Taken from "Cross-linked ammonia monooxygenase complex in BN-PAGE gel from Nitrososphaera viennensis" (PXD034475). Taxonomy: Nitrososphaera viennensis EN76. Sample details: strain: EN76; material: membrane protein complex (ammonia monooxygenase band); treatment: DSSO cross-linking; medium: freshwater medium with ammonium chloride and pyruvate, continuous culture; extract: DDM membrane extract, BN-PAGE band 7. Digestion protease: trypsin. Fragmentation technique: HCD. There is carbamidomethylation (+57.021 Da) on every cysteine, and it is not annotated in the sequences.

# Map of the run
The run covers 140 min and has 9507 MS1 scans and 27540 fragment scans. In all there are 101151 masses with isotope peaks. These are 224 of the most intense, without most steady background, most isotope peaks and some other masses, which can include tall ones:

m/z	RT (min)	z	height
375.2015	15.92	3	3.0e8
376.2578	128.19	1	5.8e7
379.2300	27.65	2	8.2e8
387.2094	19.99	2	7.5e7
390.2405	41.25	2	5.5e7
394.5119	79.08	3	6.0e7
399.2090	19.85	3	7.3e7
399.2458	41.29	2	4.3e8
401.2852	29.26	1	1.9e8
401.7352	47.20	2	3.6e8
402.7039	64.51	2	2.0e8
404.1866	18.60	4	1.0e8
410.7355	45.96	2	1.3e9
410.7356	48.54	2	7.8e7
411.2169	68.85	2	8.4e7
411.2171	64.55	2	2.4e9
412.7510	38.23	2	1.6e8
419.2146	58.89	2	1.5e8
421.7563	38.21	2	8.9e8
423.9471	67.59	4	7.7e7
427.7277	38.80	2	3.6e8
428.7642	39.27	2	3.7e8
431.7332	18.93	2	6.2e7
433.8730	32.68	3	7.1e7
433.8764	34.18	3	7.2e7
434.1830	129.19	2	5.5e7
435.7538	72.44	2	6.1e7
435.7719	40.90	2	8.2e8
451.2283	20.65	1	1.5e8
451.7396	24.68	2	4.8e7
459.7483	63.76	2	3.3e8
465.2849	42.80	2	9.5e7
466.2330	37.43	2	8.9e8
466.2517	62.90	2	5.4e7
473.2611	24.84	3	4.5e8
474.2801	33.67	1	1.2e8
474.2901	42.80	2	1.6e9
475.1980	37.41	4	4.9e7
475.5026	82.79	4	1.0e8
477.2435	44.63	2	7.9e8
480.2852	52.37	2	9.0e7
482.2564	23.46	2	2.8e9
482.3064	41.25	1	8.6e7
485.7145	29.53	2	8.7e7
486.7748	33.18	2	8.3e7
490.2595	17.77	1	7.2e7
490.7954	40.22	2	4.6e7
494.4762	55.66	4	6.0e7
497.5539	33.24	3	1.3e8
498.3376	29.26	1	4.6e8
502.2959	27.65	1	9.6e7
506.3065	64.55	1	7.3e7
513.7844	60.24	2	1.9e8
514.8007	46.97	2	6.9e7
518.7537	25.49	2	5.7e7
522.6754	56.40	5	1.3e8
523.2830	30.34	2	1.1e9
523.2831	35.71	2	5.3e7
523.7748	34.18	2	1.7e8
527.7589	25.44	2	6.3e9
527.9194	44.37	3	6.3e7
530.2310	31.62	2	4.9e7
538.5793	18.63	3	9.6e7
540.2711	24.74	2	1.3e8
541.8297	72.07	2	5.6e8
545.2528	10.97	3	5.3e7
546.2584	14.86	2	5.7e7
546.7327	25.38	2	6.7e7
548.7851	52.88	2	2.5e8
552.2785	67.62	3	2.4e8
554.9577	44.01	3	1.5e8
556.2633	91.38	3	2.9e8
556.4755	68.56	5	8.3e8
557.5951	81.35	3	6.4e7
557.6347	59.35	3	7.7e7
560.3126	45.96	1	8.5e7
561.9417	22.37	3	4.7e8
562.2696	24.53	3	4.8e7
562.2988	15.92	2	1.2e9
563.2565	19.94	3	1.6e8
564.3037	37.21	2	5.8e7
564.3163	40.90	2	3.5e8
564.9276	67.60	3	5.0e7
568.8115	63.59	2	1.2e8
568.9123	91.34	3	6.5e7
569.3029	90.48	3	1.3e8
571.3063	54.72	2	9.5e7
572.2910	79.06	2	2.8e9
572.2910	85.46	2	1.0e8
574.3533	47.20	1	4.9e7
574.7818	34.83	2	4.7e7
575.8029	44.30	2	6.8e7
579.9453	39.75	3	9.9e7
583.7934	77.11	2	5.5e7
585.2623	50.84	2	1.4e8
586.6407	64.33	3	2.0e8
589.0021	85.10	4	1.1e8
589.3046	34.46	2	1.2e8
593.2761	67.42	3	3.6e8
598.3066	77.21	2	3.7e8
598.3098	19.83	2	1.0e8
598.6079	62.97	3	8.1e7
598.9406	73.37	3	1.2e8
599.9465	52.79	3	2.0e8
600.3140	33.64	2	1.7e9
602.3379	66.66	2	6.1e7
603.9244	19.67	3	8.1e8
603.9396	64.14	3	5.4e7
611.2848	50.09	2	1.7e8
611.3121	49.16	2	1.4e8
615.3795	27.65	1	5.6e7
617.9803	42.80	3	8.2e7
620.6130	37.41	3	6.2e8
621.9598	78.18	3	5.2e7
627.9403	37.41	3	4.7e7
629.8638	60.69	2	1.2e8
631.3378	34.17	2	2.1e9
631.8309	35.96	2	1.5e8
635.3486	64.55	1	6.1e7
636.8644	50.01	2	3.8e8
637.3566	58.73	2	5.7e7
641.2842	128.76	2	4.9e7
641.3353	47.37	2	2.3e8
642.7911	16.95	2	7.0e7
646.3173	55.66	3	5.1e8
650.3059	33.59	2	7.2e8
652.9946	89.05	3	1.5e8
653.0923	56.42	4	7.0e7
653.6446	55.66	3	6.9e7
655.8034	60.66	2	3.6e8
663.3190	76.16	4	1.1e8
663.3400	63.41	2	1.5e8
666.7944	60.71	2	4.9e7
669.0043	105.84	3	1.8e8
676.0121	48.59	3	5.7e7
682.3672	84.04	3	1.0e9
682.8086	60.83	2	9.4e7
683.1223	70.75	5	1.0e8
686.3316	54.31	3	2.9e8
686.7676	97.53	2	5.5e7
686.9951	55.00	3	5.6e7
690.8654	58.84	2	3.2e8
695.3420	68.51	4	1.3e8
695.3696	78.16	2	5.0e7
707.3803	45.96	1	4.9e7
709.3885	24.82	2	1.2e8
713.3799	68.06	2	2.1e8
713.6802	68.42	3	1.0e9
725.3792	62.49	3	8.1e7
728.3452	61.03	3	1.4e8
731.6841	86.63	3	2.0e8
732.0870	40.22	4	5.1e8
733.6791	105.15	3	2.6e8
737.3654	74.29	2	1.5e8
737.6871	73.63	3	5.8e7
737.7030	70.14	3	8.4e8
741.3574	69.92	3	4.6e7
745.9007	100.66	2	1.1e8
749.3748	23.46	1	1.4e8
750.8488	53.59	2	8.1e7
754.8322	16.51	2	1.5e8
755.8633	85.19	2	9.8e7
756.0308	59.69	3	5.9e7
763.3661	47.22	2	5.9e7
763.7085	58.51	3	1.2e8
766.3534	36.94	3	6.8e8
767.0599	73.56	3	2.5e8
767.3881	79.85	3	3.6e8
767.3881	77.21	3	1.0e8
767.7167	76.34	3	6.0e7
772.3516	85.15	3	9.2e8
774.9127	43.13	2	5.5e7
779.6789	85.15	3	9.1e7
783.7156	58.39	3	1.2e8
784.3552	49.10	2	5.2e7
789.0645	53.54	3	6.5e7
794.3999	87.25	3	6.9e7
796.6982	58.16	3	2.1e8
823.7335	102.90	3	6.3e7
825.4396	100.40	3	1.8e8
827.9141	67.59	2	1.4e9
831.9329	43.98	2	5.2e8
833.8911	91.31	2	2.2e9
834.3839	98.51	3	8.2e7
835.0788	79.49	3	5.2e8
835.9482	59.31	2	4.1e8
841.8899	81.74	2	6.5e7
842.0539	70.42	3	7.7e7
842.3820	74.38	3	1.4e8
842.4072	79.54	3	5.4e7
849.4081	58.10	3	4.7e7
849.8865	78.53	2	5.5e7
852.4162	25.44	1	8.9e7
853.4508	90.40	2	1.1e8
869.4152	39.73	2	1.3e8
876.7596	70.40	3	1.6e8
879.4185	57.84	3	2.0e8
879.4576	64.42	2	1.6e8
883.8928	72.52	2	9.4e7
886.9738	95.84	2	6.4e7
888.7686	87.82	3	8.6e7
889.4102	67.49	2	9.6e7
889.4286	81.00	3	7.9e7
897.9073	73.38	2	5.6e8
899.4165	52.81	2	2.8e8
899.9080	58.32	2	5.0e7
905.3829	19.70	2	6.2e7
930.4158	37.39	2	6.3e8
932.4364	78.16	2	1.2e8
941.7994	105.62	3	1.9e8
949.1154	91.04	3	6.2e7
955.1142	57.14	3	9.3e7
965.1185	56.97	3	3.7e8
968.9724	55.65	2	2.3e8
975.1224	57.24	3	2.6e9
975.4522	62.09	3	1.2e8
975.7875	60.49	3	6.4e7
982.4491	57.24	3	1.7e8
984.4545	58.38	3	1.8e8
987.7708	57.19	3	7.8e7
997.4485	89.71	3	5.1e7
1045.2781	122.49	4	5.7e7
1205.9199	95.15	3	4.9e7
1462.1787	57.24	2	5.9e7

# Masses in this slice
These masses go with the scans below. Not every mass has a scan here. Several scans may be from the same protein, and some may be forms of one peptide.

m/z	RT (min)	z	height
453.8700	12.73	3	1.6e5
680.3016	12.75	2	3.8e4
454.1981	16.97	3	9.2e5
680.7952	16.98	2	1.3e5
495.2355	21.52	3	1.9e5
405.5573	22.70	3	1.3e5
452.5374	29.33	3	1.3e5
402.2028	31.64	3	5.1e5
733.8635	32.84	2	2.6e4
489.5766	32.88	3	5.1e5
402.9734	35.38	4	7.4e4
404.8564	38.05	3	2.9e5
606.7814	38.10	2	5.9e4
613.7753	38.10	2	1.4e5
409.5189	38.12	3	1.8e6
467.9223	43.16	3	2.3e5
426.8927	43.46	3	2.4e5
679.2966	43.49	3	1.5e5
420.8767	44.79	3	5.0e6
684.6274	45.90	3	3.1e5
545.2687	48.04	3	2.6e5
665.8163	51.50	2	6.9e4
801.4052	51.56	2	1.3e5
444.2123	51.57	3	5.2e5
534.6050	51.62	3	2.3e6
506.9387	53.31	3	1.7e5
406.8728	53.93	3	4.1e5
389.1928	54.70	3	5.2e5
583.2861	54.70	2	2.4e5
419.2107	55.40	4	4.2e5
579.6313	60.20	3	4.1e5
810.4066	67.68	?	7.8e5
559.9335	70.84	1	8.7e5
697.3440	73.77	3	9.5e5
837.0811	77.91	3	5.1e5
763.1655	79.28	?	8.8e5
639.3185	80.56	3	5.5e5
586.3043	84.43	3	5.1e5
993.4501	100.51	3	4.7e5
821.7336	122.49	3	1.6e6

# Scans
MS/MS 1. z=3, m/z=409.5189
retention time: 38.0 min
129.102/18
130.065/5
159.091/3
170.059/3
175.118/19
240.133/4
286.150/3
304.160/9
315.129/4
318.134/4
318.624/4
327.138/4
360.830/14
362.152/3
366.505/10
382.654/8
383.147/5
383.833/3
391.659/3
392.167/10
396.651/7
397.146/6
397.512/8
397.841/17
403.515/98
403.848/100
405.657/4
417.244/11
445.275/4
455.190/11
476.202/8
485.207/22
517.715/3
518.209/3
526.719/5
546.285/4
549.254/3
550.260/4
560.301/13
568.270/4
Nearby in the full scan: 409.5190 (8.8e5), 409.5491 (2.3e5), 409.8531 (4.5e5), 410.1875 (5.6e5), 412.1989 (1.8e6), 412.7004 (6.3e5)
Assigned peaks: 175.118 -> y1+ | 304.160 -> y2+ | 417.244 -> y3+ | 392.167 -> y6++ | 485.207 -> y7++ | 549.254 -> y8++ | 366.505 -> y8+++ | 405.657 -> b6++ | 526.719 -> b8++ | 286.150 -> y2-H2O+ | 476.202 -> y7-H2O++ | 240.133 -> b2-H2O+ | 396.651 -> b6-H2O++ | 397.146 -> b6-NH3++ | 517.715 -> b8-H2O++ | 518.209 -> b8-NH3++ | 403.515 -> p-H2O+++ | 403.848 -> p-NH3+++ | 159.091 -> Imm-W
ID: EKWAQELER plus a calcium ion in place of two protons (+37.947 Da), site not determined (0.90)
Protein: Uncharacterized protein (NVIE_004540, A0A060HGB8)

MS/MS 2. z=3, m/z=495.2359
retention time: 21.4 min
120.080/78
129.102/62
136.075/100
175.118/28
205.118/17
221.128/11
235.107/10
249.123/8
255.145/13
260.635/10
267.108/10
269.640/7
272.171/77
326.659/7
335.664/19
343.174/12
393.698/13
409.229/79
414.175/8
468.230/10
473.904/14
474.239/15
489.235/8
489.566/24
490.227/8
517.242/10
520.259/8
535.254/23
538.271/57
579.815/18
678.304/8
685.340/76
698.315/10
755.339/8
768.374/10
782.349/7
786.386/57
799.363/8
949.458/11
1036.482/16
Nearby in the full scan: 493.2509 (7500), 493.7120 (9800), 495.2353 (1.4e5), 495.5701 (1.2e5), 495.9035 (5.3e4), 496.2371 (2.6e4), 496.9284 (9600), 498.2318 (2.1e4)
Assigned peaks: 175.118 -> y1+ | 272.171 -> y2+ | 409.229 -> y3+ | 205.118 -> y3++ | 538.271 -> y4+ | 269.640 -> y4++ | 685.340 -> y5+ | 343.174 -> y5++ | 786.386 -> y6+ | 393.698 -> y6++ | 949.458 -> y7+ | 1036.482 -> y8+ | 678.304 -> y11++ | 535.254 -> b5+ | 698.315 -> b6+ | 799.363 -> b7+ | 255.145 -> y2-NH3+ | 520.259 -> y4-H2O+ | 260.635 -> y4-H2O++ | 768.374 -> y6-H2O+ | 517.242 -> b5-H2O+ | 473.904 -> p-CH4SO+++ | 489.235 -> p-H2O+++ | 489.566 -> p-NH3+++ | 221.128 -> internal TF-CO | 249.123 -> internal TF | 267.108 -> internal EH | 414.175 -> internal FEH | 120.080 -> Imm-F | 136.075 -> Imm-Y | 474.239 -> p-CH4SO+++ 13C
ID: KATM(ox)SYTFEHPR (0.99)
Protein: Uncharacterized protein (NVIE_023940, A0A060HNA3)

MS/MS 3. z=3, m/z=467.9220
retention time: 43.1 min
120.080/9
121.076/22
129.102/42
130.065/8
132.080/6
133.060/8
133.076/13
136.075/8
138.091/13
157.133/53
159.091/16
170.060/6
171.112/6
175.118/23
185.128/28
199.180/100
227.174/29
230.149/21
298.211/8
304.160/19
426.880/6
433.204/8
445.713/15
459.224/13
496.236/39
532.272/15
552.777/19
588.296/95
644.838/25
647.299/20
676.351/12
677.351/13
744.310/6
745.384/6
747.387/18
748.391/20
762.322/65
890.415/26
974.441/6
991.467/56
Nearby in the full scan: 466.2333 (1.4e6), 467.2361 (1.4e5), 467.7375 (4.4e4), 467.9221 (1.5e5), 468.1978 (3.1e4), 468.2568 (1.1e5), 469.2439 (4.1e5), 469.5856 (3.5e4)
Assigned peaks: 175.118 -> y1+ | 304.160 -> y2+ | 433.204 -> y3+ | 532.272 -> y4+ | 647.299 -> y5+ | 762.322 -> y6+ | 890.415 -> y7+ | 445.713 -> y7++ | 991.467 -> y8+ | 496.236 -> y8++ | 552.777 -> y9++ | 588.296 -> y10++ | 644.838 -> y11++ | 227.174 -> b2+ | 298.211 -> b3+ | 744.310 -> y6-H2O+ | 974.441 -> y8-NH3+ | 199.180 -> a2+ | 157.133 -> internal LA-CO | 185.128 -> internal LA | 230.149 -> internal TK
ID: LLAITKDDVEER (0.99)
Protein: PfkB family carbohydrate kinase (NVIE_017270, A0A060HKJ0)

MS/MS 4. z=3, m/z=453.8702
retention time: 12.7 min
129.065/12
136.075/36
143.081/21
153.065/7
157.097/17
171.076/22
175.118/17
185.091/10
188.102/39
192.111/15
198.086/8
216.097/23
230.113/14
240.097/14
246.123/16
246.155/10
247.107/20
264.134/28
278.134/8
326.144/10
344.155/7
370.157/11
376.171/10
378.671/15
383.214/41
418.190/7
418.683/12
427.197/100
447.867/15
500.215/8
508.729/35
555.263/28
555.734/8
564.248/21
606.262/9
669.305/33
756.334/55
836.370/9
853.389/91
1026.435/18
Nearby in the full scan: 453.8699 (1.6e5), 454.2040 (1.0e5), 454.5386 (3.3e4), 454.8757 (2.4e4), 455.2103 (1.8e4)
Assigned peaks: 175.118 -> y1+ | 246.155 -> y2+ | 383.214 -> y3+ | 192.111 -> y3++ | 555.263 -> y5+ | 278.134 -> y5++ | 669.305 -> y6+ | 756.334 -> y7+ | 378.671 -> y7++ | 853.389 -> y8+ | 427.197 -> y8++ | 508.729 -> y9++ | 216.097 -> b2+ | 344.155 -> b3+ | 370.157 -> y7-NH3++ | 418.190 -> y8-H2O++ | 418.683 -> y8-NH3++ | 500.215 -> y9-NH3++ | 564.248 -> y10-NH3++ | 198.086 -> b2-H2O+ | 326.144 -> b3-H2O+ | 188.102 -> a2+ | 447.867 -> p-H2O+++ | 157.097 -> internal PS-CO | 185.091 -> internal PS | 230.113 -> internal TQ | 136.075 -> Imm-Y
ID: NTQYPSNGDHAR (0.99)
Protein: Uncharacterized protein (NVIE_023940, A0A060HNA3)

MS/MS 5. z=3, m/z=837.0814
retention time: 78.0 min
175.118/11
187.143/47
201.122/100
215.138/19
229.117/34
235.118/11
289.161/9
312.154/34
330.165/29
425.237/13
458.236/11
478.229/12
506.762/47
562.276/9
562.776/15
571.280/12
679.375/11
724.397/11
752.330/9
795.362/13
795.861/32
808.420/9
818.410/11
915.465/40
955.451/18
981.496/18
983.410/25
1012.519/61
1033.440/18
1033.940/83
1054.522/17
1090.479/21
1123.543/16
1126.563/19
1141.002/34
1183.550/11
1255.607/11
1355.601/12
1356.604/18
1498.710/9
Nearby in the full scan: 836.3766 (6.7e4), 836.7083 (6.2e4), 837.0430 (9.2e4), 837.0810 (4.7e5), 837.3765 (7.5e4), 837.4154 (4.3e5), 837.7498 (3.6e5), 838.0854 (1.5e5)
Assigned peaks: 175.118 -> y1+ | 289.161 -> y2+ | 818.410 -> y6+ | 915.465 -> y7+ | 458.236 -> y7++ | 1012.519 -> y8+ | 506.762 -> y8++ | 1126.563 -> y9+ | 1255.607 -> y10+ | 215.138 -> b2+ | 679.375 -> b6+ | 808.420 -> b7+ | 955.451 -> b8+ | 478.229 -> b8++ | 1054.522 -> b9+ | 571.280 -> b10++ | 1123.543 -> b10-H2O+ | 562.276 -> b10-H2O++ | 187.143 -> a2+ | 201.122 -> internal SL | 229.117 -> internal EV | 312.154 -> internal SLE-H2O | 330.165 -> internal SLE
ID: TIVHEVEM(ox)VSLENPPTWEINR (0.99)
Protein: Uncharacterized protein (NVIE_023940, A0A060HNA3)

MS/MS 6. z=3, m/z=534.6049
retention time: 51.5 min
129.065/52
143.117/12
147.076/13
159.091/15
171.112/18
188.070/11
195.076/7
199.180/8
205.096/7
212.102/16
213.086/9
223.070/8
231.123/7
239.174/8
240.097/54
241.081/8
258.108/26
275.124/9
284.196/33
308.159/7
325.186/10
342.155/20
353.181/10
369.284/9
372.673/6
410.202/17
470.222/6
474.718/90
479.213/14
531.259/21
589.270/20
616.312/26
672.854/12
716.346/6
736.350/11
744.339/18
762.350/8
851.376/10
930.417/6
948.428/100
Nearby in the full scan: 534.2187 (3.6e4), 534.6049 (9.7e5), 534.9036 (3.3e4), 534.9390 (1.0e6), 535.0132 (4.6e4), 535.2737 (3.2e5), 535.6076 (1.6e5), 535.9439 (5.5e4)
Assigned peaks: 205.096 -> y1+ | 342.155 -> y2+ | 479.213 -> y3+ | 736.350 -> y5+ | 851.376 -> y6+ | 948.428 -> y7+ | 474.718 -> y7++ | 531.259 -> y8++ | 616.312 -> y10++ | 672.854 -> y11++ | 258.108 -> b2+ | 930.417 -> y7-H2O+ | 240.097 -> b2-H2O+ | 241.081 -> b2-NH3+ | 353.181 -> b3-H2O+ | 410.202 -> b4-H2O+ | 143.117 -> internal IG-CO | 171.112 -> internal IG | 213.086 -> internal PD | 275.124 -> internal HH | 284.196 -> internal IGL | 470.222 -> internal PDEK | 744.339 -> internal PDEKHH | 159.091 -> Imm-W
ID: EQIGLIPDEKHHW (0.99)
Protein: Uncharacterized protein (NVIE_004540, A0A060HGB8)

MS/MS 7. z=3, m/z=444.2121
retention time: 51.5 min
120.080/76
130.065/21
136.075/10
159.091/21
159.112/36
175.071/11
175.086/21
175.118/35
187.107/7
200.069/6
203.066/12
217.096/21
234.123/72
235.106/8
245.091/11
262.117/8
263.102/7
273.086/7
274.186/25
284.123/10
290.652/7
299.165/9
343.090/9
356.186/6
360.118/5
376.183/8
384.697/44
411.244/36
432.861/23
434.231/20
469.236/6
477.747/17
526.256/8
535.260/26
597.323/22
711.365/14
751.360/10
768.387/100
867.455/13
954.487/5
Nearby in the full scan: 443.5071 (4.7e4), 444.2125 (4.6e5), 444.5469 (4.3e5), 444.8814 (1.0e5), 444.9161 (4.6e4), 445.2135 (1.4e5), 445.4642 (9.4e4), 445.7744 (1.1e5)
Assigned peaks: 175.118 -> y1+ | 274.186 -> y2+ | 411.244 -> y3+ | 597.323 -> y4+ | 299.165 -> y4++ | 711.365 -> y5+ | 356.186 -> y5++ | 768.387 -> y6+ | 384.697 -> y6++ | 867.455 -> y7+ | 434.231 -> y7++ | 954.487 -> y8+ | 477.747 -> y8++ | 535.260 -> y9++ | 262.117 -> b2+ | 290.652 -> y4-NH3++ | 751.360 -> y6-NH3+ | 376.183 -> y6-NH3++ | 469.236 -> y8-NH3++ | 526.256 -> y9-H2O++ | 245.091 -> b2-NH3+ | 360.118 -> b3-NH3+ | 234.123 -> a2+ | 159.112 -> internal SV-CO | 175.071 -> internal DS-CO | 187.107 -> internal SV | 203.066 -> internal DS | 235.106 -> internal FD-CO | 263.102 -> internal FD | 120.080 -> Imm-F | 159.091 -> Imm-W
ID: NFDSVGNWHVR (0.99)
Protein: Radical SAM domain protein (NVIE_007540, A0A060HP57)

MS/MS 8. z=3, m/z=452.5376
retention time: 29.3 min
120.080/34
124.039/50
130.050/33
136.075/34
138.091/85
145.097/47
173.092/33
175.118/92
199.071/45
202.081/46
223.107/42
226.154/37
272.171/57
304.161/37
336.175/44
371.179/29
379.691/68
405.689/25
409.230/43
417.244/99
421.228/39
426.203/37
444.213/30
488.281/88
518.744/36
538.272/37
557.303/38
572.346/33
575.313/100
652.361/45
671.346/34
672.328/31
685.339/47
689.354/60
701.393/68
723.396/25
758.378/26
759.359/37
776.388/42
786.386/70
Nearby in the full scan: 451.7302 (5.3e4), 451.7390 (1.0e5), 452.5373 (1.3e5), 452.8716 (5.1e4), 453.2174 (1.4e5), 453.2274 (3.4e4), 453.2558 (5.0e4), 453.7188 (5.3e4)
Against scan 2, the neutral mass is about 128.09 Da lighter. Shared peaks include that scan's y1+, y2+, y3+, y4+, y5+ and y6+.
Assigned peaks: 175.118 -> y1+ | 272.171 -> y2+ | 409.230 -> y3+ | 538.272 -> y4+ | 685.339 -> y5+ | 786.386 -> y6+ | 518.744 -> y8++ | 173.092 -> b2+ | 145.097 -> a2+ | 120.080 -> Imm-F | 136.075 -> Imm-Y
ID: ATM(ox)SYTFEHPR (0.99)
Protein: Uncharacterized protein (NVIE_023940, A0A060HNA3)

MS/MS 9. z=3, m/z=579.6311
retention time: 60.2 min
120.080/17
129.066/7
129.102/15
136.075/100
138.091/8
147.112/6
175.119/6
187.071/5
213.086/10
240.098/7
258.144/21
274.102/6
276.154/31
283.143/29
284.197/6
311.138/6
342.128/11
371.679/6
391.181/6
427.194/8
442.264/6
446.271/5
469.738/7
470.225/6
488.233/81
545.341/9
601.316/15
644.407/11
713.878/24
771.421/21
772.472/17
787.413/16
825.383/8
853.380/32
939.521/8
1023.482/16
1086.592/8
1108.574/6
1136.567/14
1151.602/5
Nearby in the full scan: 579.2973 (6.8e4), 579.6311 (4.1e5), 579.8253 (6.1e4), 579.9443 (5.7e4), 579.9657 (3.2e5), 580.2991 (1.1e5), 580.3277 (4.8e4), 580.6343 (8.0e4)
Assigned peaks: 147.112 -> y1+ | 276.154 -> y2+ | 391.181 -> y3+ | 488.233 -> y4+ | 601.316 -> y5+ | 771.421 -> y7+ | 713.878 -> y12++ | 787.413 -> y13++ | 311.138 -> b2+ | 853.380 -> b6+ | 427.194 -> b6++ | 1023.482 -> b8+ | 1136.567 -> b9+ | 129.102 -> y1-H2O+ | 258.144 -> y2-H2O+ | 470.225 -> y4-H2O+ | 283.143 -> a2+ | 825.383 -> a6+ | 1108.574 -> a9+ | 213.086 -> internal PD | 284.197 -> internal IGL | 342.128 -> internal PDE | 120.080 -> Imm-F | 136.075 -> Imm-Y
ID: YFEREQIGLIPDEK (0.99)
Protein: Uncharacterized protein (NVIE_004540, A0A060HGB8)

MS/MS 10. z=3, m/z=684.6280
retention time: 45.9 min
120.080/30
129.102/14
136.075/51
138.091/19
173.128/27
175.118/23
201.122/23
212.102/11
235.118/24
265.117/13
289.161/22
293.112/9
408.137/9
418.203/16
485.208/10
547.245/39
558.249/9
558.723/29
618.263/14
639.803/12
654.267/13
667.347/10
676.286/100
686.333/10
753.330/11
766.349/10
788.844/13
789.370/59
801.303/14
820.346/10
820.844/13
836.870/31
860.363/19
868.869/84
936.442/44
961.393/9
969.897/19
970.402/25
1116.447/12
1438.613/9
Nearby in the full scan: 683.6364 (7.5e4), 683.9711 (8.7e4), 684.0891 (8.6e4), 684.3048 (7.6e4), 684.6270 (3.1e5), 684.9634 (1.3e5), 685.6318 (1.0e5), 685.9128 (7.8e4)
Assigned peaks: 175.118 -> y1+ | 289.161 -> y2+ | 418.203 -> y3+ | 547.245 -> y4+ | 676.286 -> y5+ | 789.370 -> y6+ | 936.442 -> y7+ | 820.346 -> y12++ | 868.869 -> y13++ | 969.897 -> y15++ | 201.122 -> b2+ | 485.208 -> b8++ | 1116.447 -> b9+ | 558.723 -> b9++ | 265.117 -> y4-H2O++ | 1438.613 -> y11-CH4SO+ | 836.870 -> y13-CH4SO++ | 860.363 -> y13-NH3++ | 961.393 -> y15-NH3++ | 173.128 -> a2+ | 235.118 -> internal PH | 654.267 -> internal PHQM(diox)Q | 801.303 -> internal PHQM(diox)QM(ox) | 120.080 -> Imm-F | 820.844 -> y12++ 13C | 970.402 -> y15++ 13C
ID: ISDPHQM(diox)QM(ox)FLEEENR (0.85); or other (0.15)
Protein: Archaeal thermosome (ths5, A0A060HJE7)

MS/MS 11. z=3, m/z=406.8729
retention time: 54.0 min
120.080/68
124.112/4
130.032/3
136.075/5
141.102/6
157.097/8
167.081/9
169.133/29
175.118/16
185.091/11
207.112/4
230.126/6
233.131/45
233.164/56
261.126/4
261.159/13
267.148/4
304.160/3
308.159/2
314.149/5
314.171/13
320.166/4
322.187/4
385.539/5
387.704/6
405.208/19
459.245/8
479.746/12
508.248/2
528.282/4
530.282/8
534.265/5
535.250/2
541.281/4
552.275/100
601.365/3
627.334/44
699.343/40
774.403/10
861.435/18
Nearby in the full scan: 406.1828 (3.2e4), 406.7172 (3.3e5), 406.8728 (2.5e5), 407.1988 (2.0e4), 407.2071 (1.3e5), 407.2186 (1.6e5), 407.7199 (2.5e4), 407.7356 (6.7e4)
Assigned peaks: 175.118 -> y1+ | 322.187 -> y2+ | 459.245 -> y3+ | 230.126 -> y3++ | 530.282 -> y4+ | 627.334 -> y5+ | 314.171 -> y5++ | 774.403 -> y6+ | 387.704 -> y6++ | 861.435 -> y7+ | 479.746 -> y8++ | 320.166 -> y8+++ | 261.126 -> b2+ | 528.282 -> b5-CH4SO+ | 233.131 -> a2+ | 385.539 -> p-CH4SO+++ | 157.097 -> internal PS-CO | 167.081 -> internal PS-H2O | 185.091 -> internal PS | 120.080 -> Imm-F
ID: M(ox)LPSFPAHFR (0.99)
Protein: Orotate phosphoribosyltransferase (pyrE, A0A060HR74)

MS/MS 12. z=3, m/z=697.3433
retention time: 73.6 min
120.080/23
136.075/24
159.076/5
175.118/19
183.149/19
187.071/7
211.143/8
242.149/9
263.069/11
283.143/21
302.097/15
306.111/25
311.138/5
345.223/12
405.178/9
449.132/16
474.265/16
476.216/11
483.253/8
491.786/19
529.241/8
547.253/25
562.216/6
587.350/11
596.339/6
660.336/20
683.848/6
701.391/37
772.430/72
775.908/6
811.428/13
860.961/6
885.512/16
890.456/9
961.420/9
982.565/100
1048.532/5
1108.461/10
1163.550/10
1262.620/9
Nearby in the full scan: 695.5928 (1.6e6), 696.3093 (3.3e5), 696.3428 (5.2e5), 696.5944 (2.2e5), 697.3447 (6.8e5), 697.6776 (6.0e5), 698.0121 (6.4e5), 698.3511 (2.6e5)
Assigned peaks: 175.118 -> y1+ | 345.223 -> y3+ | 474.265 -> y4+ | 587.350 -> y5+ | 701.391 -> y6+ | 772.430 -> y7+ | 885.512 -> y8+ | 982.565 -> y9+ | 491.786 -> y9++ | 159.076 -> b2+ | 306.111 -> b3+ | 405.178 -> b4+ | 476.216 -> b5+ | 547.253 -> b6+ | 660.336 -> b7+ | 961.420 -> b10+ | 1108.461 -> b11+ | 483.253 -> b6-CH4SO+ | 529.241 -> b6-H2O+ | 596.339 -> b7-CH4SO+ | 183.149 -> internal PL-CO | 187.071 -> internal GE | 211.143 -> internal PL | 242.149 -> internal VAA | 263.069 -> internal DM(ox) | 302.097 -> internal GED | 449.132 -> internal GEDM(ox)
ID: TGM(ox)VAAIGEDM(ox)PLANIEAVR (0.99)
Protein: PfkB family carbohydrate kinase (NVIE_017270, A0A060HKJ0)

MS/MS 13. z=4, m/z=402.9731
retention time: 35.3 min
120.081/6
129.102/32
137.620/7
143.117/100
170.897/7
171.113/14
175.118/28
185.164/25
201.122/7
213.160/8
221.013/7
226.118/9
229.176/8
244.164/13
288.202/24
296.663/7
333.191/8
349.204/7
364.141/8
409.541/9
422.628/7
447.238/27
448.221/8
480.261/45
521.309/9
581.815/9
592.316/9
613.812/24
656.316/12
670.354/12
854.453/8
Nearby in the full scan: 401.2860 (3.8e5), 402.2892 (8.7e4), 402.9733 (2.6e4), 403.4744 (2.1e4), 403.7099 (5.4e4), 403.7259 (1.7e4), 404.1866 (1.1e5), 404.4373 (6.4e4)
Assigned peaks: 244.164 -> y2+ | 448.221 -> y4+ | 656.316 -> y6+ | 854.453 -> y8+ | 613.812 -> y11++ | 409.541 -> y11+++ | 670.354 -> y12++ | 447.238 -> y12+++ | 480.261 -> y13+++ | 171.113 -> b2+ | 129.102 -> y1-H2O+ | 592.316 -> y6-CH4SO+ | 581.815 -> y11-CH4SO++ | 143.117 -> a2+ | 185.164 -> internal IV-CO | 213.160 -> internal IV
ID: GIVLDKEVVHAGM(ox)PK (0.99)
Protein: Archaeal thermosome (ths5, A0A060HJE7)

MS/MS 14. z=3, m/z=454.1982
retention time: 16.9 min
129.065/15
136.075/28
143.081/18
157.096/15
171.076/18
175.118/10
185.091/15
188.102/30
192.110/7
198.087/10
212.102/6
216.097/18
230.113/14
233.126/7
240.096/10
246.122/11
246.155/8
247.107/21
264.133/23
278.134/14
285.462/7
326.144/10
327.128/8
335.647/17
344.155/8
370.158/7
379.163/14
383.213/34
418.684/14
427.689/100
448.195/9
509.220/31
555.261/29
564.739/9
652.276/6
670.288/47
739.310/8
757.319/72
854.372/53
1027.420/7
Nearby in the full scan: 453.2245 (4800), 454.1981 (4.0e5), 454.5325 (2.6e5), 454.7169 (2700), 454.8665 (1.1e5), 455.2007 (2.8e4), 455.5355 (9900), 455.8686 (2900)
Relative to scan 4, this peptide measures about 0.98 Da heavier. Recurring here: scan 4's b2+, b3+, y1+, y2+, y3+, y3++, y5+ and y5++. Shifted by that mass, divided by the ion's charge: scan 4's y6+ to 670.288, y7+ to 757.319, y7++ to 379.163, y8+ to 854.372, y8++ to 427.689.
Assigned peaks: 175.118 -> y1+ | 246.155 -> y2+ | 383.213 -> y3+ | 192.110 -> y3++ | 555.261 -> y5+ | 278.134 -> y5++ | 670.288 -> y6+ | 335.647 -> y6++ | 757.319 -> y7+ | 379.163 -> y7++ | 854.372 -> y8+ | 427.689 -> y8++ | 509.220 -> y9++ | 216.097 -> b2+ | 344.155 -> b3+ | 652.276 -> y6-H2O+ | 739.310 -> y7-H2O+ | 370.158 -> y7-H2O++ | 418.684 -> y8-H2O++ | 564.739 -> y10-NH3++ | 198.087 -> b2-H2O+ | 326.144 -> b3-H2O+ | 327.128 -> b3-NH3+ | 188.102 -> a2+ | 448.195 -> p-H2O+++ | 157.096 -> internal PS-CO | 185.091 -> internal PS | 212.102 -> internal TQ-H2O | 230.113 -> internal TQ | 136.075 -> Imm-Y
ID: NTQYPSN(deam)GDHAR (0.99)
Protein: Uncharacterized protein (NVIE_023940, A0A060HNA3)

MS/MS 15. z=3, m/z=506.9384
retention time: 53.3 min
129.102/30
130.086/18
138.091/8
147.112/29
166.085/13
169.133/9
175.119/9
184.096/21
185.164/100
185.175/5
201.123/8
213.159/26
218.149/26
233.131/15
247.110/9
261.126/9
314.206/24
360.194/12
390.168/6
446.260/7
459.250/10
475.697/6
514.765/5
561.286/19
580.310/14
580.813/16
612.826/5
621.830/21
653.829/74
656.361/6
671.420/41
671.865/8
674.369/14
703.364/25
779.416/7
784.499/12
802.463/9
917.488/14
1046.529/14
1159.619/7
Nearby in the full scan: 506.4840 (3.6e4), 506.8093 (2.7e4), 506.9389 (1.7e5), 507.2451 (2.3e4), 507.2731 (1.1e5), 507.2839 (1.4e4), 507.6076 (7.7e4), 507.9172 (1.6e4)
Assigned peaks: 147.112 -> y1+ | 218.149 -> y2+ | 446.260 -> y4+ | 561.286 -> y5+ | 674.369 -> y6+ | 802.463 -> y7+ | 917.488 -> y8+ | 459.250 -> y8++ | 1046.529 -> y9+ | 1159.619 -> y10+ | 580.310 -> y10++ | 653.829 -> y11++ | 703.364 -> y12++ | 213.159 -> b2+ | 360.194 -> b3+ | 129.102 -> y1-H2O+ | 130.086 -> y1-NH3+ | 201.123 -> y2-NH3+ | 656.361 -> y6-H2O+ | 514.765 -> y9-H2O++ | 621.830 -> y11-CH4SO++ | 185.164 -> a2+ | 233.131 -> internal M(ox)L-CO | 247.110 -> internal VM(ox) | 261.126 -> internal M(ox)L | 390.168 -> internal M(ox)LE | 580.813 -> y10++ 13C
ID: LVM(ox)LEDKIDEVAK (0.99)
Protein: DUF6438 domain-containing protein (NVIE_000070, A0A060HBN0)

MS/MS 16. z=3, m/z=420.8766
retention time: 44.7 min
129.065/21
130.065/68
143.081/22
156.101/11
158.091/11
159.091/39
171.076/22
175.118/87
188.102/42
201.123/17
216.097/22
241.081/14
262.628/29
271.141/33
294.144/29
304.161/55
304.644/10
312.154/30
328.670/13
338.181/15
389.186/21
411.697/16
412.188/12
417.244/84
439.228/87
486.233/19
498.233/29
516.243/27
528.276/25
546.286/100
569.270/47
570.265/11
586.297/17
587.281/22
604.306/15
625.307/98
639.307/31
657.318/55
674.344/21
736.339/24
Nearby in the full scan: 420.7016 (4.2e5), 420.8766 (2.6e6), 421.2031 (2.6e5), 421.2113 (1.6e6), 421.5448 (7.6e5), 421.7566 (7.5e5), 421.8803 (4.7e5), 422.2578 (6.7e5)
Relative to scan 1, the neutral mass is about 34.07 Da heavier. Recurring here: scan 1's y1+, y2+ and y3+.
Assigned peaks: 175.118 -> y1+ | 304.161 -> y2+ | 417.244 -> y3+ | 546.286 -> y4+ | 674.344 -> y5+ | 516.243 -> b3+ | 587.281 -> b4+ | 294.144 -> b4++ | 158.091 -> y1-NH3+ | 528.276 -> y4-H2O+ | 657.318 -> y5-NH3+ | 328.670 -> y5-H2O++ | 312.154 -> b2-H2O+ | 498.233 -> b3-H2O+ | 569.270 -> b4-H2O+ | 586.297 -> internal K(lac)WAQ | 159.091 -> Imm-W
ID: EK(lac)WAQELER (0.65); or other (0.35)
Protein: Uncharacterized protein (NVIE_004540, A0A060HGB8), if the peptide is right

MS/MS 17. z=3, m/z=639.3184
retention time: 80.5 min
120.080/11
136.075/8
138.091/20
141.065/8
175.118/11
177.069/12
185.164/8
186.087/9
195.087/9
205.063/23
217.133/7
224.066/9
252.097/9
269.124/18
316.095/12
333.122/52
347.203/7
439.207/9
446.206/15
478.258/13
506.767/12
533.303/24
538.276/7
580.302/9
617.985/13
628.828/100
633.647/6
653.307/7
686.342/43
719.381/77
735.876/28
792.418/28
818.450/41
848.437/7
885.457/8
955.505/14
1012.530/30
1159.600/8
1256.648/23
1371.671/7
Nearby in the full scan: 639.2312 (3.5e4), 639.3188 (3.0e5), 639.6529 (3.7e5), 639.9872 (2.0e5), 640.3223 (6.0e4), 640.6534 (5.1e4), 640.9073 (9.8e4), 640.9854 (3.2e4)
Assigned peaks: 175.118 -> y1+ | 347.203 -> y3+ | 533.303 -> y5+ | 719.381 -> y6+ | 818.450 -> y7+ | 955.505 -> y8+ | 478.258 -> y8++ | 1012.530 -> y9+ | 506.767 -> y9++ | 1159.600 -> y10+ | 580.302 -> y10++ | 1256.648 -> y11+ | 628.828 -> y11++ | 1371.671 -> y12+ | 686.342 -> y12++ | 735.876 -> y13++ | 792.418 -> y14++ | 205.063 -> b2+ | 333.122 -> b3+ | 446.206 -> b4+ | 141.065 -> b2-CH4SO+ | 269.124 -> b3-CH4SO+ | 316.095 -> b3-NH3+ | 177.069 -> a2+ | 617.985 -> p-CH4SO+++ | 633.647 -> p-NH3+++ | 186.087 -> internal GQ | 195.087 -> internal GH | 439.207 -> internal PFGH | 538.276 -> internal PFGHV | 120.080 -> Imm-F
ID: M(ox)GQLVDPFGHVWSVATR (0.99)
Protein: Putative glyoxalase/bleomycin resistance protein/dioxygenase (NVIE_025150, A0A060HJQ9)

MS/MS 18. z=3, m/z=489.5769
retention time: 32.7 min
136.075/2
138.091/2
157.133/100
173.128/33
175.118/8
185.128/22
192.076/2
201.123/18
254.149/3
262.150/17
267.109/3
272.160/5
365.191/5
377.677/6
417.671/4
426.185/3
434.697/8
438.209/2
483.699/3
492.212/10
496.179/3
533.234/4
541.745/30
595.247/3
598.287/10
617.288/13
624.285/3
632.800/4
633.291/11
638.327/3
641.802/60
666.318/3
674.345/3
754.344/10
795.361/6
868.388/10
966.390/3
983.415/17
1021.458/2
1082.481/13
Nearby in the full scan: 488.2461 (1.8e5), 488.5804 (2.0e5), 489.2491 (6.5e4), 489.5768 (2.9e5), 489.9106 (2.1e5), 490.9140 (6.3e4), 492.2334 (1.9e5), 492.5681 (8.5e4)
Assigned peaks: 175.118 -> y1+ | 262.150 -> y2+ | 617.288 -> y5+ | 754.344 -> y6+ | 377.677 -> y6++ | 868.388 -> y7+ | 434.697 -> y7++ | 983.415 -> y8+ | 492.212 -> y8++ | 1082.481 -> y9+ | 541.745 -> y9++ | 598.287 -> y10++ | 641.802 -> y11++ | 185.128 -> b2+ | 272.160 -> b3+ | 426.185 -> y7-NH3++ | 966.390 -> y8-NH3+ | 483.699 -> y8-NH3++ | 533.234 -> y9-NH3++ | 632.800 -> y11-H2O++ | 633.291 -> y11-NH3++ | 254.149 -> b3-H2O+ | 157.133 -> a2+ | 173.128 -> internal IS-CO | 201.123 -> internal IS | 267.109 -> internal HE | 496.179 -> internal DNHE
ID: AISIVDNHEPESR (0.99)
Protein: ABC transporter, ATP-binding protein (NVIE_2925, A0A060HVQ6)

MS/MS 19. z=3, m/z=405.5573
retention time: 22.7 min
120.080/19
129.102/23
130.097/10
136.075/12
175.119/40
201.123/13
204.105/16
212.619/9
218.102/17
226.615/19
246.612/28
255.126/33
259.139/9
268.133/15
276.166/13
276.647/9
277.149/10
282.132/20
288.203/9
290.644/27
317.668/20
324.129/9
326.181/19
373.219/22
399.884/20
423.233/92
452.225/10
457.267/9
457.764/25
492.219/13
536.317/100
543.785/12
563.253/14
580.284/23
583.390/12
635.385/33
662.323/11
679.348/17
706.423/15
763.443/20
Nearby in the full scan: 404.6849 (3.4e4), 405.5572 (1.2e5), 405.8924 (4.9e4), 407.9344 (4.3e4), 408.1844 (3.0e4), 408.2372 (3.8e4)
Assigned peaks: 175.119 -> y1+ | 276.166 -> y2+ | 423.233 -> y3+ | 536.317 -> y4+ | 635.385 -> y5+ | 706.423 -> y6+ | 763.443 -> y7+ | 543.785 -> y10++ | 452.225 -> b4+ | 226.615 -> b4++ | 255.126 -> b5++ | 580.284 -> b6+ | 290.644 -> b6++ | 679.348 -> b7+ | 259.139 -> y2-NH3+ | 373.219 -> y7-H2O++ | 218.102 -> b4-NH3++ | 492.219 -> b5-NH3+ | 246.612 -> b5-NH3++ | 563.253 -> b6-NH3+ | 282.132 -> b6-NH3++ | 662.323 -> b7-NH3+ | 399.884 -> p-NH3+++ | 324.129 -> internal GEH | 120.080 -> Imm-F
ID: KGEHGAVLFTR (0.99)
Protein: PfkB family carbohydrate kinase (NVIE_017270, A0A060HKJ0)

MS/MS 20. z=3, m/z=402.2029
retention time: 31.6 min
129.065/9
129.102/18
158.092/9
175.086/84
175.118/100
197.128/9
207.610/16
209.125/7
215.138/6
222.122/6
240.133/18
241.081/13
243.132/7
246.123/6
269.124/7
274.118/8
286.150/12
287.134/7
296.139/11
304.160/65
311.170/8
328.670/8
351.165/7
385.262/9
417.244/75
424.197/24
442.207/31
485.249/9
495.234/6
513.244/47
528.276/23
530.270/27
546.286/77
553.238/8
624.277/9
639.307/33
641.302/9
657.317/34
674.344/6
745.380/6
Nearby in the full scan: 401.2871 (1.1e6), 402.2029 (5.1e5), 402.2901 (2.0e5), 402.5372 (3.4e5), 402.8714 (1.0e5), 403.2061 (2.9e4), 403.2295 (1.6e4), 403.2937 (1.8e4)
Relative to scan 1, the neutral mass is about 21.95 Da lighter. The peaks in common include scan 1's y1+, y2+ and y3+.
Assigned peaks: 175.118 -> y1+ | 304.160 -> y2+ | 417.244 -> y3+ | 209.125 -> y3++ | 546.286 -> y4+ | 674.344 -> y5+ | 745.380 -> y6+ | 158.092 -> y1-NH3+ | 286.150 -> y2-H2O+ | 287.134 -> y2-NH3+ | 528.276 -> y4-H2O+ | 657.317 -> y5-NH3+ | 328.670 -> y5-H2O++ | 240.133 -> b2-H2O+ | 442.207 -> b3-H2O+ | 513.244 -> b4-H2O+ | 641.302 -> b5-H2O+ | 215.138 -> internal EL-CO | 243.132 -> internal EL | 246.123 -> internal W(ox)A-CO | 274.118 -> internal W(ox)A | 530.270 -> internal KW(ox)AQ
ID: EKW(ox)AQELER (0.75); or other (0.25)
Protein: Uncharacterized protein (NVIE_004540, A0A060HGB8), if the peptide is right

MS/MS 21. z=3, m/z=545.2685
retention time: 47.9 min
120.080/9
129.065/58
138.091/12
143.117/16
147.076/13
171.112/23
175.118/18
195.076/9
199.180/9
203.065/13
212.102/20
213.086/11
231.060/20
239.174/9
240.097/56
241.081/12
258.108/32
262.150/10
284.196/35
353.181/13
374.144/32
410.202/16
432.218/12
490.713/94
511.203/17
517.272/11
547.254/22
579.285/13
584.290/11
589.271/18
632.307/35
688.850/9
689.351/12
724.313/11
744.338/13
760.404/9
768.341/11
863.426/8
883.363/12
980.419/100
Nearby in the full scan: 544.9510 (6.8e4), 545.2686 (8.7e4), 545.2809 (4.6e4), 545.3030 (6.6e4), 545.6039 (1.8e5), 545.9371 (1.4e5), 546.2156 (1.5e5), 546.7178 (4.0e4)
Relative to scan 6, the neutral mass is about 31.99 Da heavier. Recurring here: scan 6's b2+. Moved by the same mass: that scan's y2+ to 374.144, y3+ to 511.203, y5+ to 768.341, y6+ to 883.363, y7+ to 980.419.
Assigned peaks: 374.144 -> y2+ | 511.203 -> y3+ | 768.341 -> y5+ | 883.363 -> y6+ | 980.419 -> y7+ | 490.713 -> y7++ | 547.254 -> y8++ | 632.307 -> y10++ | 688.850 -> y11++ | 258.108 -> b2+ | 240.097 -> b2-H2O+ | 241.081 -> b2-NH3+ | 353.181 -> b3-H2O+ | 410.202 -> b4-H2O+ | 143.117 -> internal IG-CO | 171.112 -> internal IG | 213.086 -> internal PD | 284.196 -> internal IGL | 744.338 -> internal PDEKHH | 689.351 -> y11++ 13C
ID: EQIGLIPDEKHHW(diox) (0.90)
Protein: Uncharacterized protein (NVIE_004540, A0A060HGB8)

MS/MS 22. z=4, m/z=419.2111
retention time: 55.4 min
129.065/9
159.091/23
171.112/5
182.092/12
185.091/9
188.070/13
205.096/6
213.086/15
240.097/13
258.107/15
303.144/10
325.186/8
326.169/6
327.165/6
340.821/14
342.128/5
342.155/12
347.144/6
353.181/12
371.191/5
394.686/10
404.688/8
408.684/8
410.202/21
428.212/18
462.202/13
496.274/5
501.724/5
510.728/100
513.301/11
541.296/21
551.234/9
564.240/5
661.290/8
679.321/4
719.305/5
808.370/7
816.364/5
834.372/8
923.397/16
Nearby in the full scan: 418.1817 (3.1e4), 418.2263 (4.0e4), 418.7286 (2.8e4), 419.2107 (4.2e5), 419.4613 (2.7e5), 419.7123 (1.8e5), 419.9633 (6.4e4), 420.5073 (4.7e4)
Assigned peaks: 205.096 -> y1+ | 342.155 -> y2+ | 808.370 -> y5+ | 404.688 -> y5++ | 923.397 -> y6+ | 462.202 -> y6++ | 510.728 -> y7++ | 340.821 -> y7+++ | 258.107 -> b2+ | 371.191 -> b3+ | 428.212 -> b4+ | 541.296 -> b5+ | 501.724 -> y7-H2O++ | 240.097 -> b2-H2O+ | 353.181 -> b3-H2O+ | 410.202 -> b4-H2O+ | 513.301 -> a5+ | 171.112 -> internal IG | 185.091 -> internal PD-CO | 213.086 -> internal PD | 326.169 -> internal IPD | 342.128 -> internal PDE | 816.364 -> internal PDEK(lac)HH | 159.091 -> Imm-W
ID: EQIGLIPDEK(lac)HHW (0.45); or other (0.55)
Protein: Uncharacterized protein (NVIE_004540, A0A060HGB8), if the peptide is right

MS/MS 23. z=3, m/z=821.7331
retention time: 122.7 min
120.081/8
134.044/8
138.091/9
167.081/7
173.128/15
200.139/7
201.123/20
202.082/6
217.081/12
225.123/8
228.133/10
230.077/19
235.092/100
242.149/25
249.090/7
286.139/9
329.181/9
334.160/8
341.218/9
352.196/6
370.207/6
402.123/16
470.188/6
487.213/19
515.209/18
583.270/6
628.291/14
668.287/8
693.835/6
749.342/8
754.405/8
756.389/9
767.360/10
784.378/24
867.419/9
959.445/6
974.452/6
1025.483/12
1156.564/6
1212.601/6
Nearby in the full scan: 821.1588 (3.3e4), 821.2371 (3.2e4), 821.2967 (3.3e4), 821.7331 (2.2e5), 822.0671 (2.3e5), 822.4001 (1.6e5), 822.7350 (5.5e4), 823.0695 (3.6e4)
Assigned peaks: 134.044 -> y1+ | 235.092 -> y2+ | 242.149 -> b3+ | 341.218 -> b4+ | 217.081 -> y2-H2O+ | 1156.564 -> b24-H2O++ | 202.082 -> internal SGG | 228.133 -> internal GGL | 286.139 -> internal DAV
ID: AGLVDDSTMDAVVKQIAASGGLETD (0.60); or other (0.40)
Protein: Orotate phosphoribosyltransferase (pyrE, A0A060HR74), if the peptide is right

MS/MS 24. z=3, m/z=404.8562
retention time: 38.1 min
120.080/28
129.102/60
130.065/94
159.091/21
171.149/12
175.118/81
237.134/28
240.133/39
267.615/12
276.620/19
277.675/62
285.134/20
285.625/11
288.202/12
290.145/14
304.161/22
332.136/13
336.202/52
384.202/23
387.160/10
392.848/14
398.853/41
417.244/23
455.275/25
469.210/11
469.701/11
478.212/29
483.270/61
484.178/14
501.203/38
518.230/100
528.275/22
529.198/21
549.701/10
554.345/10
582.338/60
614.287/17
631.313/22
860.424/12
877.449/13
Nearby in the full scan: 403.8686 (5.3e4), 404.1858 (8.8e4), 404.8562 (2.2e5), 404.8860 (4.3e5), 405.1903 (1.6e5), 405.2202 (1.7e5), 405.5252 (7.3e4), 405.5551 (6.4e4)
Relative to scan 1, the neutral mass is about 13.99 Da lighter. Recurring here: that scan's y1+, y2+ and y3+. Shifted by that mass, divided by the ion's charge: that scan's y7++ to 478.212.
Assigned peaks: 175.118 -> y1+ | 304.161 -> y2+ | 417.244 -> y3+ | 285.625 -> y4++ | 478.212 -> y7++ | 276.620 -> y4-H2O++ | 469.210 -> y7-H2O++ | 469.701 -> y7-NH3++ | 240.133 -> b2-H2O+ | 398.853 -> p-H2O+++ | 159.091 -> Imm-W
ID: EKWAQELER, carrying an aluminium ion in place of three protons (+23.958 Da) at an undetermined site (0.90)
Protein: Uncharacterized protein (NVIE_004540, A0A060HGB8)

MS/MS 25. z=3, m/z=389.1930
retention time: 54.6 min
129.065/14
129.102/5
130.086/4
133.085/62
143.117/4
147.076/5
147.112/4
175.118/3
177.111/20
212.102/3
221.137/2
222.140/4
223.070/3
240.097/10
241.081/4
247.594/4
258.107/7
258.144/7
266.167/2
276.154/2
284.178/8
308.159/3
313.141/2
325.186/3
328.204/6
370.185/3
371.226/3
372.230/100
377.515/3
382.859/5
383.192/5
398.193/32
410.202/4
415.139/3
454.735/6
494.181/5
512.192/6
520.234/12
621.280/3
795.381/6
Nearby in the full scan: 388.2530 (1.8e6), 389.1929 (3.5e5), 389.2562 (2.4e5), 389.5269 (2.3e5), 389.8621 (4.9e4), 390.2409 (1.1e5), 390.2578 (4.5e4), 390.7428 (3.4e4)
Compared with scan 6, this peptide measures about 436.24 Da lighter. Recurring here: that scan's b2+. Shifted by that mass, divided by the ion's charge: scan 6's y6+ to 415.139 (y3+ here), y7+ to 512.192 (y4+ here), y8++ to 313.141 (y5++ here), y10++ to 398.193 (y7++ here), y11++ to 454.735 (y8++ here).
Assigned peaks: 147.112 -> y1+ | 276.154 -> y2+ | 415.139 -> y3+ | 512.192 -> y4+ | 313.141 -> y5++ | 795.381 -> y7+ | 398.193 -> y7++ | 454.735 -> y8++ | 258.107 -> b2+ | 129.102 -> y1-H2O+ | 130.086 -> y1-NH3+ | 258.144 -> y2-H2O+ | 494.181 -> y4-H2O+ | 247.594 -> y4-H2O++ | 240.097 -> b2-H2O+ | 241.081 -> b2-NH3+ | 410.202 -> b4-H2O+ | 383.192 -> p-H2O+++
ID: EQIGLIPDEK + an aluminium ion in place of three protons (+23.958 Da) (site open) (0.90)
Protein: Uncharacterized protein (NVIE_004540, A0A060HGB8)

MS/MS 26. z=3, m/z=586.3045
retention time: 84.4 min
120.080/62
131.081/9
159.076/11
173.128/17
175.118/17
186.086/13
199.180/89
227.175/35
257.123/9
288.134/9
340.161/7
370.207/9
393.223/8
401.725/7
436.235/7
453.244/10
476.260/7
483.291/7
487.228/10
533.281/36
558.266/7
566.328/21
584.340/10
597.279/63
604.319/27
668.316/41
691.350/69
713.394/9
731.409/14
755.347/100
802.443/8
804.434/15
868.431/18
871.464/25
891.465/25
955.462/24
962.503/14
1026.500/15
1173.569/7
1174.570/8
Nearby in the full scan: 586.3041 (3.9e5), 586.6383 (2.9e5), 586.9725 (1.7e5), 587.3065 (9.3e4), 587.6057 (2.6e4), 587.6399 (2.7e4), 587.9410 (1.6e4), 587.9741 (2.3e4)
Assigned peaks: 175.118 -> y1+ | 393.223 -> y3+ | 597.279 -> y5+ | 668.316 -> y6+ | 755.347 -> y7+ | 868.431 -> y8+ | 955.462 -> y9+ | 1026.500 -> y10+ | 1173.569 -> y11+ | 227.175 -> b2+ | 483.291 -> b6+ | 584.340 -> b7+ | 731.409 -> b8+ | 802.443 -> b9+ | 476.260 -> y4-CH4SO+ | 533.281 -> y5-CH4SO+ | 604.319 -> y6-CH4SO+ | 691.350 -> y7-CH4SO+ | 804.434 -> y8-CH4SO+ | 891.465 -> y9-CH4SO+ | 962.503 -> y10-CH4SO+ | 566.328 -> b7-H2O+ | 713.394 -> b8-H2O+ | 871.464 -> b10-H2O+ | 199.180 -> a2+ | 131.081 -> internal AS-CO | 159.076 -> internal AS | 186.086 -> internal GGA | 257.123 -> internal GGAA | 120.080 -> Imm-F | 1174.570 -> y11+ 13C
ID: ILGGAATFASLSAGM(ox)FAR (0.99)
Protein: PfkB family carbohydrate kinase (NVIE_017270, A0A060HKJ0)

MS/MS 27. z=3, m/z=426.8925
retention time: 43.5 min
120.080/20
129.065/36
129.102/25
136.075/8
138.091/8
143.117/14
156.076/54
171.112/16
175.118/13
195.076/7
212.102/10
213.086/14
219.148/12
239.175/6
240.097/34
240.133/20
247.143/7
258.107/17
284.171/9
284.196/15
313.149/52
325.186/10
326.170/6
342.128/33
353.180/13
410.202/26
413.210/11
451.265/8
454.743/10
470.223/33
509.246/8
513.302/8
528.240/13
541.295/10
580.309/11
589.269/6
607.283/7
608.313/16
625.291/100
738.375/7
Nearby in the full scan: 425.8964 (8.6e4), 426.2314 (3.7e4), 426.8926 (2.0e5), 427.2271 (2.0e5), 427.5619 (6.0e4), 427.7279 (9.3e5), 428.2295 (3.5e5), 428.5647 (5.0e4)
Against scan 6, the neutral mass is about 323.14 Da lighter. Shared peaks include scan 6's b2+. Moved by the same mass, divided by the ion's charge: scan 6's y3+ to 156.076 (y1+ here), y5+ to 413.210 (y3+ here), y6+ to 528.240 (y4+ here), y7+ to 625.291 (y5+ here), y7++ to 313.149 (y5++ here).
Assigned peaks: 156.076 -> y1+ | 284.171 -> y2+ | 413.210 -> y3+ | 528.240 -> y4+ | 625.291 -> y5+ | 313.149 -> y5++ | 738.375 -> y6+ | 454.743 -> y8++ | 258.107 -> b2+ | 541.295 -> b5+ | 607.283 -> y5-H2O+ | 240.097 -> b2-H2O+ | 353.180 -> b3-H2O+ | 410.202 -> b4-H2O+ | 513.302 -> a5+ | 143.117 -> internal IG-CO | 171.112 -> internal IG | 213.086 -> internal PD | 284.196 -> internal IGL | 326.170 -> internal IPD | 342.128 -> internal PDE | 470.223 -> internal PDEK
ID: EQIGLIPDEKH (0.99)
Protein: Uncharacterized protein (NVIE_004540, A0A060HGB8)

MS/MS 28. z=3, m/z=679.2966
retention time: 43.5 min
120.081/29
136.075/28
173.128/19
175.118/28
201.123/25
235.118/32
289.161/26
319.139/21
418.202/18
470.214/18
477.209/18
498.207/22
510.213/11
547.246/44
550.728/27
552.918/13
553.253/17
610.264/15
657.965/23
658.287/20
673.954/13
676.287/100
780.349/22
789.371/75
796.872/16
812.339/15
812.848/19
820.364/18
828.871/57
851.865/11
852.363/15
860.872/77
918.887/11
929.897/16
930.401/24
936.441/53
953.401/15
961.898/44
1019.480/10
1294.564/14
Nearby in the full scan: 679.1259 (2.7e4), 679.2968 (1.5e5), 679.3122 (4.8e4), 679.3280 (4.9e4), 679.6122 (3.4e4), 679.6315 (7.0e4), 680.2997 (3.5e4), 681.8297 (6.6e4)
Compared with scan 10, this peptide measures about 15.99 Da lighter. Shared peaks include that scan's b2+, y1+, y2+, y3+, y4+, y5+, y6+ and y7+. Shifted by that mass, divided by the ion's charge: that scan's b8++ to 477.209, b9++ to 550.728, y12++ to 812.339, y13++ to 860.872, y15++ to 961.898.
Assigned peaks: 175.118 -> y1+ | 289.161 -> y2+ | 418.202 -> y3+ | 547.246 -> y4+ | 676.287 -> y5+ | 789.371 -> y6+ | 936.441 -> y7+ | 812.339 -> y12++ | 860.872 -> y13++ | 961.898 -> y15++ | 201.123 -> b2+ | 477.209 -> b8++ | 550.728 -> b9++ | 1019.480 -> y8-CH4SO+ | 1294.564 -> y10-CH4SO+ | 780.349 -> y12-CH4SO++ | 828.871 -> y13-CH4SO++ | 851.865 -> y13-H2O++ | 852.363 -> y13-NH3++ | 929.897 -> y15-CH4SO++ | 173.128 -> a2+ | 657.965 -> p-CH4SO+++ | 235.118 -> internal PH | 510.213 -> internal PHQM(ox) | 120.081 -> Imm-F | 812.848 -> y12++ 13C | 930.401 -> y15-CH4SO++ 13C
ID: ISDPHQM(ox)QM(ox)FLEEENR (0.99)
Protein: Archaeal thermosome (ths5, A0A060HJE7)

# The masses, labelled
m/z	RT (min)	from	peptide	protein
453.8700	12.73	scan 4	NTQYPSNGDHAR	Uncharacterized protein (A0A060HNA3)
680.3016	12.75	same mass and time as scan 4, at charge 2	NTQYPSNGDHAR	Uncharacterized protein (A0A060HNA3)
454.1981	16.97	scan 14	NTQYPSN(deam)GDHAR	Uncharacterized protein (A0A060HNA3)
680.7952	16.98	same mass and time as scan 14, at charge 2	NTQYPSN(deam)GDHAR	Uncharacterized protein (A0A060HNA3)
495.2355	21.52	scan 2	KATM(ox)SYTFEHPR	Uncharacterized protein (A0A060HNA3)
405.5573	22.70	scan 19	KGEHGAVLFTR	PfkB family carbohydrate kinase (A0A060HKJ0)
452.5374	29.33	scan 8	ATM(ox)SYTFEHPR	Uncharacterized protein (A0A060HNA3)
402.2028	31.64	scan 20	EKW(ox)AQELER (uncertain)	Uncharacterized protein (A0A060HGB8), if the peptide is right
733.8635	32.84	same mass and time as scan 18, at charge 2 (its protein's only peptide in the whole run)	AISIVDNHEPESR	ABC transporter, ATP-binding protein (A0A060HVQ6) (rests on one peptide)
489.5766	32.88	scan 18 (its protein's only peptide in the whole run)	AISIVDNHEPESR	ABC transporter, ATP-binding protein (A0A060HVQ6) (rests on one peptide)
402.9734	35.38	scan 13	GIVLDKEVVHAGM(ox)PK	ths5
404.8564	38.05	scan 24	EKWAQELER, carrying an aluminium ion in place of three protons (+23.958 Da) at an undetermined site	Uncharacterized protein (A0A060HGB8)
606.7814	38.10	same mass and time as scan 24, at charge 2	EKWAQELER with an aluminium ion in place of three protons (+23.958 Da); the site is not settled	Uncharacterized protein (A0A060HGB8)
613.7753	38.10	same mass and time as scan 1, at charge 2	EKWAQELER and a calcium ion in place of two protons (+37.947 Da), position not fixed by the fragments	Uncharacterized protein (A0A060HGB8)
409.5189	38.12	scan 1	EKWAQELER, carrying a calcium ion in place of two protons (+37.947 Da) at an undetermined site	Uncharacterized protein (A0A060HGB8)
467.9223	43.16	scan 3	LLAITKDDVEER	PfkB family carbohydrate kinase (A0A060HKJ0)
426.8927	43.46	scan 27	EQIGLIPDEKH	Uncharacterized protein (A0A060HGB8)
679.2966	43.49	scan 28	ISDPHQM(ox)QM(ox)FLEEENR	ths5
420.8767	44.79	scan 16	EK(lac)WAQELER (uncertain)	Uncharacterized protein (A0A060HGB8), if the peptide is right
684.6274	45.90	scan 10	ISDPHQM(diox)QM(ox)FLEEENR	ths5
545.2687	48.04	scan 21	EQIGLIPDEKHHW(diox)	Uncharacterized protein (A0A060HGB8)
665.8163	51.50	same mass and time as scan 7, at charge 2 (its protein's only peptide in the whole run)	NFDSVGNWHVR	Radical SAM domain protein (A0A060HP57) (rests on one peptide)
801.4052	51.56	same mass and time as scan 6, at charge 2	EQIGLIPDEKHHW	Uncharacterized protein (A0A060HGB8)
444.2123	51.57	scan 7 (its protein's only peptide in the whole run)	NFDSVGNWHVR	Radical SAM domain protein (A0A060HP57) (rests on one peptide)
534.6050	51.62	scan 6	EQIGLIPDEKHHW	Uncharacterized protein (A0A060HGB8)
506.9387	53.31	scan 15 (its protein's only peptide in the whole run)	LVM(ox)LEDKIDEVAK	DUF6438 domain-containing protein (A0A060HBN0) (rests on one peptide)
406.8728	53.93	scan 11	M(ox)LPSFPAHFR	pyrE
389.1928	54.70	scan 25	EQIGLIPDEK, carrying an aluminium ion in place of three protons (+23.958 Da) at an undetermined site	Uncharacterized protein (A0A060HGB8)
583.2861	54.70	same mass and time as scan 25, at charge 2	EQIGLIPDEK + an aluminium ion in place of three protons (+23.958 Da) (site open)	Uncharacterized protein (A0A060HGB8)
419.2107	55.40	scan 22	EQIGLIPDEK(lac)HHW (only a guess)	Uncharacterized protein (A0A060HGB8), if the peptide is right
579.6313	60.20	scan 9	YFEREQIGLIPDEK	Uncharacterized protein (A0A060HGB8)
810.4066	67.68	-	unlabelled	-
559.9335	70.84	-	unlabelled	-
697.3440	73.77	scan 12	TGM(ox)VAAIGEDM(ox)PLANIEAVR	PfkB family carbohydrate kinase (A0A060HKJ0)
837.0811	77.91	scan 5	TIVHEVEM(ox)VSLENPPTWEINR	Uncharacterized protein (A0A060HNA3)
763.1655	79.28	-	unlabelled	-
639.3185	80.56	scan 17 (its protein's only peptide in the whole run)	M(ox)GQLVDPFGHVWSVATR	Putative glyoxalase/bleomycin resistance protein/dioxygenase (A0A060HJQ9) (rests on one peptide)
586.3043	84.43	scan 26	ILGGAATFASLSAGM(ox)FAR	PfkB family carbohydrate kinase (A0A060HKJ0)
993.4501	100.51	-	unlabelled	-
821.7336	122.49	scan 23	AGLVDDSTMDAVVKQIAASGGLETD (uncertain)	pyrE, if the peptide is right

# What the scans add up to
- Scans 1, 6, 9, 21, 24, 25 and 27: 5 peptides of Uncharacterized protein (NVIE_004540, A0A060HGB8). These scans cover residues 57-82 of its 82 residues. Scans 16, 20 and 22 may belong here too.
- Scans 2, 4, 5, 8 and 14: 4 peptides of Uncharacterized protein (NVIE_023940, A0A060HNA3). These scans cover residues 327-338, 497-508 and 527-547 of its 549 residues.
- Scans 3, 12, 19 and 26: 4 peptides of PfkB family carbohydrate kinase (NVIE_017270, A0A060HKJ0). These scans cover residues 23-60, 202-212 and 279-290 of its 300 residues.
- Scans 10, 13 and 28: 2 peptides of Archaeal thermosome (ths5, A0A060HJE7). These scans cover residues 223-237 and 264-279 of its 557 residues.